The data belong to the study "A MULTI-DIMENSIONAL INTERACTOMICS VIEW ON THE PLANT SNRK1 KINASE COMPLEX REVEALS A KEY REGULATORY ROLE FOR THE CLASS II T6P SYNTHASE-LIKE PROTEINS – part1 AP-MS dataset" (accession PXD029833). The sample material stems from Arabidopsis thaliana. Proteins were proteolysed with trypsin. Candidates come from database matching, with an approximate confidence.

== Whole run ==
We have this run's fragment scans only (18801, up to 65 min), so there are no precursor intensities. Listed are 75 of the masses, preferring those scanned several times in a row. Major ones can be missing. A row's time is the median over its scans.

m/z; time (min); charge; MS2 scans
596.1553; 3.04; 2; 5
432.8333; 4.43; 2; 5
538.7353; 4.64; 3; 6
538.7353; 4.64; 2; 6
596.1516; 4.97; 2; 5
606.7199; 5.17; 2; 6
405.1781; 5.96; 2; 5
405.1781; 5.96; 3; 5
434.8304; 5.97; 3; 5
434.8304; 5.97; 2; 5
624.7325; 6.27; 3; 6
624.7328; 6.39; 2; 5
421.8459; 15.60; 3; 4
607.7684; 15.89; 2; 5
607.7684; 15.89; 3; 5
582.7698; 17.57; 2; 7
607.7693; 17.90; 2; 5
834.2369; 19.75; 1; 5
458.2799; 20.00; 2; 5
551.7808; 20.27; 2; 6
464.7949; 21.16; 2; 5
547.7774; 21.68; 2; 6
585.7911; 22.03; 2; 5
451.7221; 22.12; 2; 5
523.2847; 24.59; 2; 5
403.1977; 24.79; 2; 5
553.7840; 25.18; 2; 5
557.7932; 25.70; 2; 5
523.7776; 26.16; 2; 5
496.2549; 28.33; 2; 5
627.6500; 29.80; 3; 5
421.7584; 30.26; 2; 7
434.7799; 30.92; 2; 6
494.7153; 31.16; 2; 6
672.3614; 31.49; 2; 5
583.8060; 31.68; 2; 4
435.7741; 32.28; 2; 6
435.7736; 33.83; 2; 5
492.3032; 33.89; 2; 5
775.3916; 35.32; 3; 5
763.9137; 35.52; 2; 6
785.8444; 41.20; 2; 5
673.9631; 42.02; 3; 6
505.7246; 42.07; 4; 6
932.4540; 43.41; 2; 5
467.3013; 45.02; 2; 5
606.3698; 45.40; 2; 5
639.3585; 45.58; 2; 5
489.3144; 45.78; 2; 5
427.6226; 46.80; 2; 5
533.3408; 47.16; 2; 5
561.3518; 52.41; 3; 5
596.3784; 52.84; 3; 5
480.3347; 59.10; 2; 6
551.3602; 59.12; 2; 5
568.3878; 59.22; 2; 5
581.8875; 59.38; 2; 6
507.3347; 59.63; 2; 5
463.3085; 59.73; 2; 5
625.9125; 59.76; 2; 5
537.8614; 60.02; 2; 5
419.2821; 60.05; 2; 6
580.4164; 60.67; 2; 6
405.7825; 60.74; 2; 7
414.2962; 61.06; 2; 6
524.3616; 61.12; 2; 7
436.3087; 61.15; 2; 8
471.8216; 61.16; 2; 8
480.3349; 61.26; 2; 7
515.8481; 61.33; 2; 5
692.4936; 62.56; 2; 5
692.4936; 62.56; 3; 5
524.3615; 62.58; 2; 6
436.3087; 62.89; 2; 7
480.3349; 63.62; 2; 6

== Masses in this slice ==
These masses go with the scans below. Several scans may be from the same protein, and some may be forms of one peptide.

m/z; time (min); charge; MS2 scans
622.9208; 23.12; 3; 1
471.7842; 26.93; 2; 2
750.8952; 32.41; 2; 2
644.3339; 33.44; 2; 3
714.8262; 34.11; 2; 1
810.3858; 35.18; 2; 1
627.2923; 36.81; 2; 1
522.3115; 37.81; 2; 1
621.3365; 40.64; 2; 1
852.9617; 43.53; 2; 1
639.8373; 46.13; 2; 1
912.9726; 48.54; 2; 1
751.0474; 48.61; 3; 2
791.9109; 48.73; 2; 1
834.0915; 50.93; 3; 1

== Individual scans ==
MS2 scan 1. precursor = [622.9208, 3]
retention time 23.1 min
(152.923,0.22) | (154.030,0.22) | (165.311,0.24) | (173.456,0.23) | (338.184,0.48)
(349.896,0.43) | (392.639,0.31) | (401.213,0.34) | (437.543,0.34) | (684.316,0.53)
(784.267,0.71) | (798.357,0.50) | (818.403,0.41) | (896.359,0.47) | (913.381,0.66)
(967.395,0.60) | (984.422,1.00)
What each peak is: 338.184 = y2+ | 392.639 = b6++ | 684.316 = y5+ | 784.267 = b6+ | 798.357 = y6+ | 896.359 = y7-NH3+ | 913.381 = y7+ | 967.395 = y8-NH3+ | 984.422 = y8+
Best candidate: NC(+57.02)DHQEVADNSC(+57.02)VYR
How sure: strong, 90%
Source protein: DNA-directed RNA polymerases II, IV and V subunit 9A (NRPB9A, Q6NLH0)

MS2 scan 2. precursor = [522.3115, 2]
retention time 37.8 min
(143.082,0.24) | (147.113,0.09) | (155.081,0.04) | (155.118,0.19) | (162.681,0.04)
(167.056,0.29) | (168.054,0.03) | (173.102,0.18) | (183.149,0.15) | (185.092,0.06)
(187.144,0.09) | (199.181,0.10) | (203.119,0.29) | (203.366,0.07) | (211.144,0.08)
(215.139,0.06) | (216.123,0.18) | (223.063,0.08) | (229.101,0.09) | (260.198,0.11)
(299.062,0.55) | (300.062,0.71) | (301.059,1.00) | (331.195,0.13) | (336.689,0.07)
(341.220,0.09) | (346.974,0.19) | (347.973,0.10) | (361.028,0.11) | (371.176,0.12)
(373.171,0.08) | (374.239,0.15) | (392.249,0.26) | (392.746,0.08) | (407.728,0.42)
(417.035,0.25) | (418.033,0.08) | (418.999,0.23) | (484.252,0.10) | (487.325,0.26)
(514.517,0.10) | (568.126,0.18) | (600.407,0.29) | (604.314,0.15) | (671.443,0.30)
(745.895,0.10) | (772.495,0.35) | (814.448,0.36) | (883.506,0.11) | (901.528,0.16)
What each peak is: 143.082 = b2+ | 147.113 = y1+ | 260.198 = y2+ | 341.220 = int. LLN | 373.171 = b4+ | 374.239 = y3+ | 487.325 = y4+ | 600.407 = y5+ | 671.443 = y6+ | 772.495 = y7+ | 901.528 = y8+
Best candidate: AAETALLNLK
How sure: strong, 90%
Source protein: hypothetical protein (At4g05400, A0A384LFU6)

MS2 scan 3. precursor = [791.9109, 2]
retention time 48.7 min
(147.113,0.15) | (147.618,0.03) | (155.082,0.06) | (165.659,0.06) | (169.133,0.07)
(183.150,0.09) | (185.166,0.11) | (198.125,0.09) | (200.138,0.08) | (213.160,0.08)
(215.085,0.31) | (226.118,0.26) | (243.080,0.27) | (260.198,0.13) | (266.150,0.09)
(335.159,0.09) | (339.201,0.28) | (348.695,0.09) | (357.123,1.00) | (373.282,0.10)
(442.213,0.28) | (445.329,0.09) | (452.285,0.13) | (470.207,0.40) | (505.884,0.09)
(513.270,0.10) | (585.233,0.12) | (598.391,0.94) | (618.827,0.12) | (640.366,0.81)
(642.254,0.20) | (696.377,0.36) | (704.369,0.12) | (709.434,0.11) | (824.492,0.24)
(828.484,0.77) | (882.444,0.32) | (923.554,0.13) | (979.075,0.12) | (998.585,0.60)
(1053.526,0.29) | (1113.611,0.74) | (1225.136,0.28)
What each peak is: 147.113 = y1+ | 198.125 = int. PQ-CO | 215.085 = a2+ | 226.118 = int. PQ | 243.080 = b2+ | 260.198 = y2+ | 339.201 = int. PQI | 357.123 = b3+ | 373.282 = y3+ | 442.213 = a4+ | 452.285 = int. PQIL | 470.207 = b4+ | 585.233 = b5+ | 598.391 = y5+ | 642.254 = b6+ | 828.484 = y7+ | 923.554 = y8-H2O+ | 998.585 = y9+ | 1113.611 = y10+
Best candidate: C(+39.99)VNLDGLTEPQILK
How sure: moderate, 75%
Also possible: anything else - very weak, 25%
Source protein: NADH dehydrogenase [ubiquinone] 1 alpha subcomplex subunit 2 (At5g47890, Q9FIJ2), if the peptide is right

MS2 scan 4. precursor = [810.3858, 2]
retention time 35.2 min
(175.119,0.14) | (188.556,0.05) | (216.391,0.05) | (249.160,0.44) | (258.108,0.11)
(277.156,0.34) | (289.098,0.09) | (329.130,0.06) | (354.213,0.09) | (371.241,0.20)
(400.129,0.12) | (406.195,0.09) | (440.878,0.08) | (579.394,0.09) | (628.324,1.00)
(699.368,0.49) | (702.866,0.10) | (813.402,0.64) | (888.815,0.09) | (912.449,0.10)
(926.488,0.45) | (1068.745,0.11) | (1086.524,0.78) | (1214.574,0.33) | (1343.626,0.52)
What each peak is: 175.119 = y1+ | 249.160 = a2+ | 258.108 = int. EQ | 277.156 = b2+ | 289.098 = int. QC(+57.02) | 329.130 = int. APC(+57.02) | 354.213 = y3-NH3+ | 371.241 = y3+ | 406.195 = b3+ | 628.324 = y5+ | 699.368 = y6+ | 813.402 = y7+ | 926.488 = y8+ | 1086.524 = y9+ | 1214.574 = y10+ | 1343.626 = y11+
Best candidate: LYEQC(+57.02)LNAPC(+57.02)PVR
How sure: very strong, 99%
Source protein: hypothetical protein (At4g05400, A0A384LFU6)

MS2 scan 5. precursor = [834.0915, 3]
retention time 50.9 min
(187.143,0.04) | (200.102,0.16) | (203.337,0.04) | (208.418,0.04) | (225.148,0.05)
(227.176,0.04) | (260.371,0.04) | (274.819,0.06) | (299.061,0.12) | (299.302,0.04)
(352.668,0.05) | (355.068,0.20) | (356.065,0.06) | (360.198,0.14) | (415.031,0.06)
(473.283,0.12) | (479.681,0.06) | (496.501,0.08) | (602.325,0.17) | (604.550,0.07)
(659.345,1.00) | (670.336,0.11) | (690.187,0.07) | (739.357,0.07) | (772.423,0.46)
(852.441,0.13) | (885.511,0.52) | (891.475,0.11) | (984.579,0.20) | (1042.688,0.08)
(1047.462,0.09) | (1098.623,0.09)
What each peak is: 200.102 = b2+ | 227.176 = int. LL | 360.198 = y3+ | 473.283 = y4+ | 602.325 = y5+ | 659.345 = y6+ | 670.336 = b6+ | 772.423 = y7+ | 852.441 = b8-H2O+ | 885.511 = y8+ | 984.579 = y9+
Best candidate: AQVEELTVDEEC(+57.02)LVLLGEIGQR
How sure: strong, 90%
Source protein: RuvB-like protein 1 (RIN1, Q9FMR9)

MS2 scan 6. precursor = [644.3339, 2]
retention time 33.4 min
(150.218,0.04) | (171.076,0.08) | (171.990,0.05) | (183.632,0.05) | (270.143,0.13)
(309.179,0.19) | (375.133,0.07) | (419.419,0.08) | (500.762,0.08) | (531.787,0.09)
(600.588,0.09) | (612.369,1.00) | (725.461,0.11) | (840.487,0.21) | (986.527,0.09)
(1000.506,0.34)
What each peak is: 171.076 = b2-H2O+ | 270.143 = b3-H2O+ | 375.133 = int. VC(+57.02)D | 500.762 = y9++ | 612.369 = y6+ | 725.461 = y7+ | 840.487 = y8+ | 1000.506 = y9+
Best candidate: STVC(+57.02)DIPPTGLK
How sure: strong, 90%
Source protein: Tubulin beta-7 chain (TUBB7, P29515) (or a close relative)

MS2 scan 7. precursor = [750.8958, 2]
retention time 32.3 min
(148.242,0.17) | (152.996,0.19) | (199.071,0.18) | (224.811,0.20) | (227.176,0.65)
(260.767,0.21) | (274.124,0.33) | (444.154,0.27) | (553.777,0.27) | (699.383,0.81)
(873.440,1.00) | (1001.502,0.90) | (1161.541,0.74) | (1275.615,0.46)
What each peak is: 227.176 = b2+ | 274.124 = int. LC(+57.02) | 699.383 = y7+ | 873.440 = y9+ | 1001.502 = y10+ | 1161.541 = y11+
Best candidate: ILLC(+57.02)QSSPASAPTR
How sure: strong, 90%
Source protein: NADH dehydrogenase [ubiquinone] 1 alpha subcomplex subunit 2 (At5g47890, Q9FIJ2)

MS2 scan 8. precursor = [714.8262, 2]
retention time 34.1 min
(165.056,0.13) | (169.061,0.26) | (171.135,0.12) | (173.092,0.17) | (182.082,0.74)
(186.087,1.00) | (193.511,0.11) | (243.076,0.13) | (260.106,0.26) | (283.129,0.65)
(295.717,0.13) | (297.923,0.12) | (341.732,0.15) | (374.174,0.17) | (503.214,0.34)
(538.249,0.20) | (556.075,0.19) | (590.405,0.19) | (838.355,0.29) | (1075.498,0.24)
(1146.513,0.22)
What each peak is: 169.061 = b2-NH3+ | 173.092 = int. AT | 182.082 = y1+ | 186.087 = b2+ | 260.106 = int. QM | 283.129 = y2+ | 374.174 = int. PFE | 503.214 = int. PFEE | 538.249 = b9++ | 1075.498 = b9+
Best candidate: GQMQKPFEEATY
How sure: strong, 90%
Source protein: Peptidyl-prolyl cis-trans isomerase Pin1 (PIN1, Q9SL42)

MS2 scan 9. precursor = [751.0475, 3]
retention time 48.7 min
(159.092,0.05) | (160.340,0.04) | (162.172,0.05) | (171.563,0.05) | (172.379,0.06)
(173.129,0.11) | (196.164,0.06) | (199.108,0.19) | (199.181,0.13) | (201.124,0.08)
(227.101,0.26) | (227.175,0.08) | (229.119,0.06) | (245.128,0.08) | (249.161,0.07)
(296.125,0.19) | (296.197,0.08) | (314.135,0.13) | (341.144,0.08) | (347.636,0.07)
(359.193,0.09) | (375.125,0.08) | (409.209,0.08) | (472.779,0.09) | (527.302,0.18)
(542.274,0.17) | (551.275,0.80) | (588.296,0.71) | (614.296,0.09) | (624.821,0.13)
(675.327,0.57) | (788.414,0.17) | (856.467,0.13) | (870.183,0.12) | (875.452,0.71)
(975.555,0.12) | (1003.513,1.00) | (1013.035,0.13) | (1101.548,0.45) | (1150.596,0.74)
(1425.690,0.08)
What each peak is: 173.129 = int. TV-CO | 199.108 = int. PE-CO | 201.124 = int. TV | 227.101 = int. PE | 229.119 = int. VE | 245.128 = int. FP | 249.161 = a2+ | 296.125 = int. PES-H2O | 314.135 = int. PES | 341.144 = int. PDQ | 359.193 = y3-NH3+ | 527.302 = b4+ | 542.274 = y10-H2O++ | 551.275 = y10++ | 588.296 = y5+ | 624.821 = y11++ | 675.327 = y6+ | 788.414 = y7+ | 856.467 = b7-H2O+ | 875.452 = y8+ | 1003.513 = b8+ | 1101.548 = y10+ | 1150.596 = b9+
Best candidate: LYIHFTVEFPESLSPDQTK
How sure: strong, 90%
Source protein: Chaperone protein dnaJ 2 (ATJ2, P42825)

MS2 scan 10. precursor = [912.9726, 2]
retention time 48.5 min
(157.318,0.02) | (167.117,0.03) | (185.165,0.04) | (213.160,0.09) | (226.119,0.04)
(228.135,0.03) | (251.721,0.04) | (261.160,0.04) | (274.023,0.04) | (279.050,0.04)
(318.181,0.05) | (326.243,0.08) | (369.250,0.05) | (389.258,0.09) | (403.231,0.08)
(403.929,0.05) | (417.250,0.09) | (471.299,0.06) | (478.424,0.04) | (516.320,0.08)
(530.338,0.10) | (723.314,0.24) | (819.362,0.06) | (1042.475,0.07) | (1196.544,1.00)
What each peak is: 185.165 = a2+ | 213.160 = b2+ | 226.119 = int. PGA | 261.160 = int. LF | 318.181 = int. LFG | 326.243 = b3+ | 417.250 = int. LFGV | 530.338 = b5+ | 723.314 = y6+ | 1042.475 = y9+ | 1196.544 = y11+
Best candidate: VILFGVPGAFTPTC(+57.02)SMK
How sure: strong, 90%
Source protein: Peroxiredoxin-2B (PRXIIB, Q9XEX2)

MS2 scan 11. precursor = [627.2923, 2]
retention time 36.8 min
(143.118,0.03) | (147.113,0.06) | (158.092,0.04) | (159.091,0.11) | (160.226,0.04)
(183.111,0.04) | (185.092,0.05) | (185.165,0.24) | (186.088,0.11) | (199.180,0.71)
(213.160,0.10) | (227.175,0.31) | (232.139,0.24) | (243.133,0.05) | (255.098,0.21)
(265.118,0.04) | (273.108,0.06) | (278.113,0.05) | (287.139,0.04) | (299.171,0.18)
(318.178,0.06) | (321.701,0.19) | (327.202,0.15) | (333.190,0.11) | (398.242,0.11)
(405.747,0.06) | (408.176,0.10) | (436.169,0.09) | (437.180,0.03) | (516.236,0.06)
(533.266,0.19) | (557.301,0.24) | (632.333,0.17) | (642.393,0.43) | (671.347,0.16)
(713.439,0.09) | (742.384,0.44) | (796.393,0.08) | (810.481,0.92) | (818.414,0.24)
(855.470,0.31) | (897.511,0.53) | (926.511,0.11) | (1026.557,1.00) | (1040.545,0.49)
What each peak is: 147.113 = y1+ | 159.091 = Imm-W | 255.098 = b2-H2O+ | 273.108 = b2+ | 318.178 = y3+ | 408.176 = a3+ | 436.169 = b3+ | 516.236 = y5-NH3+ | 533.266 = y5+ | 632.333 = y6+ | 818.414 = y7+
Best candidate: (+42.01)-TEYWVSQGNK
How sure: strong, 90%
Source protein: Zinc finger protein ZOP1 (ZOP1, Q7XA66)

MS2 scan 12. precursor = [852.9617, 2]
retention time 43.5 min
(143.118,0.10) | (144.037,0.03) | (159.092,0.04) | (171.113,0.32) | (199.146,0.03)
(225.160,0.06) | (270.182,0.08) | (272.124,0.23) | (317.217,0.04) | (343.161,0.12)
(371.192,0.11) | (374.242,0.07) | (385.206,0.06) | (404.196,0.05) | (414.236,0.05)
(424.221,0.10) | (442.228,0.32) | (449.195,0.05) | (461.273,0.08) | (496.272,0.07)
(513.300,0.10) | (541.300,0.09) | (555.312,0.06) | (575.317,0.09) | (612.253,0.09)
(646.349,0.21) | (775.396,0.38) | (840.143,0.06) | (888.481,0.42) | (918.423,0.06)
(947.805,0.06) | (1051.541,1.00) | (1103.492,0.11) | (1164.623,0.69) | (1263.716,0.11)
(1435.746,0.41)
What each peak is: 143.118 = a2+ | 171.113 = b2+ | 270.182 = b3+ | 272.124 = int. VGD | 317.217 = y3+ | 343.161 = int. AVGD | 371.192 = int. VGDV | 374.242 = y4+ | 385.206 = int. GDVI | 414.236 = a5+ | 424.221 = b5-H2O+ | 442.228 = b5+ | 461.273 = y5+ | 541.300 = b6+ | 575.317 = y6+ | 646.349 = y7+ | 775.396 = y8+ | 888.481 = y9+ | 1051.541 = y10+ | 1164.623 = y11+ | 1435.746 = y14+
Best candidate: VAVGDVIYIEANSGAVK
How sure: very strong, 99%
Source protein: RuvB-like protein 1 (RIN1, Q9FMR9)

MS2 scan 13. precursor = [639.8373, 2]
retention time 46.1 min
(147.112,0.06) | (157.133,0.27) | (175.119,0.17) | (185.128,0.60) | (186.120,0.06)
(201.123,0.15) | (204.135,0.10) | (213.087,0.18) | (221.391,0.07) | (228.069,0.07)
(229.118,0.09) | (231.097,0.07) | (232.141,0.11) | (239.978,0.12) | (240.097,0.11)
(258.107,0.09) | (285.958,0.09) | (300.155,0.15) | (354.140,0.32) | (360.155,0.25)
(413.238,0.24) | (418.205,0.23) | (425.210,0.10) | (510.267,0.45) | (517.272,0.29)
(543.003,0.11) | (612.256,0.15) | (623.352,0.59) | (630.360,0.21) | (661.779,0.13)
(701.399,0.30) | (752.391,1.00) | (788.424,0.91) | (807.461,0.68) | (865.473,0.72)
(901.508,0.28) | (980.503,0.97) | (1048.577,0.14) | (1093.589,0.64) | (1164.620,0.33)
What each peak is: 175.119 = y1+ | 213.087 = b2-H2O+ | 231.097 = b2+ | 232.141 = y2+ | 360.155 = b3-H2O+ | 418.205 = y4+ | 517.272 = y5+ | 630.360 = y6+ | 701.399 = y7+ | 788.424 = y8+ | 901.508 = y9+ | 1048.577 = y10+
Best candidate: ETFLSAIVGEGR
How sure: very strong, 99%
Source protein: Vacuolar protein sorting-associated protein 25 (VPS25, Q8VZC9)
Probably mixed in: LALDLEIATYR [z=2] - 185.128 = b2+ | 413.238 = b4+ | 510.267 = y4+ | 623.352 = y5+ | 752.391 = y6+ | 865.473 = y7+ | 980.503 = y8+ | 1093.589 = y9+ | 1164.620 = y10+

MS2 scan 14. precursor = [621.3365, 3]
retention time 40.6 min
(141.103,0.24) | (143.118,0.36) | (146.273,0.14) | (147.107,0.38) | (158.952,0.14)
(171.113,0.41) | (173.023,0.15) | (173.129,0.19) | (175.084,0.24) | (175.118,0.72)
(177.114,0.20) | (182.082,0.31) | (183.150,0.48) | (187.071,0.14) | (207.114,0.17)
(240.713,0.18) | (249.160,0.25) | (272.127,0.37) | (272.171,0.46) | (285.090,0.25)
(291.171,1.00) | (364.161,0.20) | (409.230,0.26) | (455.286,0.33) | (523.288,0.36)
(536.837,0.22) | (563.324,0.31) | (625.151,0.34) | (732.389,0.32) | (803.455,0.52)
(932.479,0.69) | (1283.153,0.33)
Compared with scan 12, this peptide measures about 157.08 Da heavier. Recurring here: that scan's b2+. Shifted by that mass: scan 12's y6+ to 732.389 (y7+ here), y8+ to 932.479 (y9+ here).
What each peak is: 143.118 = a2+ | 171.113 = b2+ | 175.118 = y1+ | 523.288 = y10++ | 732.389 = y7+ | 932.479 = y9+
Best candidate: VAVGDVIYIEAN(+0.98)SGAVKR
How sure: weak, 60%
Also possible: anything else - weak, 40%
Source protein: RuvB-like protein 1 (RIN1, Q9FMR9), if the peptide is right

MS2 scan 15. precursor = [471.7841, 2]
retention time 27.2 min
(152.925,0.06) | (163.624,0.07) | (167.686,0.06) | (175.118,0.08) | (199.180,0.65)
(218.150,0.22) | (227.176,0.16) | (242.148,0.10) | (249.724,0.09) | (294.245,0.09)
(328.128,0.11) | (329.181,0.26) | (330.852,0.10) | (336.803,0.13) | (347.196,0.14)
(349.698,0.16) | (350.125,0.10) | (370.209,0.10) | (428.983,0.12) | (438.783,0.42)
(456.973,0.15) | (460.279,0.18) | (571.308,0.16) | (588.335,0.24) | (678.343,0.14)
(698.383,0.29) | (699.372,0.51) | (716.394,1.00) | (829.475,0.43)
What each peak is: 199.180 = a2+ | 218.150 = y2+ | 227.176 = b2+ | 242.148 = int. LQ | 329.181 = y3-H2O+ | 347.196 = y3+ | 349.698 = y6-H2O++ | 370.209 = int. LQQ | 460.279 = y4+ | 571.308 = y5-NH3+ | 588.335 = y5+ | 698.383 = y6-H2O+ | 699.372 = y6-NH3+ | 716.394 = y6+ | 829.475 = y7+
Best candidate: LLQQIEAK
How sure: very strong, 99%
Source protein: Zinc finger protein ZOP1 (ZOP1, Q7XA66)

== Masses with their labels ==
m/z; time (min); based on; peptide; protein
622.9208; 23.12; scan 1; NC(+57.02)DHQEVADNSC(+57.02)VYR; NRPB9A
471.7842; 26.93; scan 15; LLQQIEAK; ZOP1
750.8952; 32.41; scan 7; ILLC(+57.02)QSSPASAPTR; At5g47890
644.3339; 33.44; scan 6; STVC(+57.02)DIPPTGLK; TUBB7 (or a close relative)
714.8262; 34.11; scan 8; GQMQKPFEEATY; PIN1
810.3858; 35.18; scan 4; LYEQC(+57.02)LNAPC(+57.02)PVR; hypothetical protein (A0A384LFU6)
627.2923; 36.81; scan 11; (+42.01)-TEYWVSQGNK; ZOP1
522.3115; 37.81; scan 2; AAETALLNLK; hypothetical protein (A0A384LFU6)
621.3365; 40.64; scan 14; VAVGDVIYIEAN(+0.98)SGAVKR (uncertain); RIN1, if the peptide is right
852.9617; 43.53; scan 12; VAVGDVIYIEANSGAVK; RIN1
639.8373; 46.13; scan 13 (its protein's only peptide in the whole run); ETFLSAIVGEGR; VPS25 (rests on one peptide)
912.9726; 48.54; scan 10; VILFGVPGAFTPTC(+57.02)SMK; PRXIIB
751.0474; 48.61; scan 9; LYIHFTVEFPESLSPDQTK; ATJ2
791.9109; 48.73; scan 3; C(+39.99)VNLDGLTEPQILK (uncertain); At5g47890, if the peptide is right
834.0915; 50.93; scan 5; AQVEELTVDEEC(+57.02)LVLLGEIGQR; RIN1

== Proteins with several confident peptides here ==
- Scans 2 and 4: 2 peptides of hypothetical protein (At4g05400, A0A384LFU6). These scans cover residues 77-89 and 184-193 of its 250 residues.
- Scans 5 and 12: 2 peptides of RuvB-like protein 1 (RIN1, Q9FMR9). These scans cover residues 188-204 and 381-402 of its 458 residues. Scan 14 may belong here too.
- Scans 11 and 15: 2 peptides of Zinc finger protein ZOP1 (ZOP1, Q7XA66). These scans cover residues 2-11 and 64-71 of its 242 residues.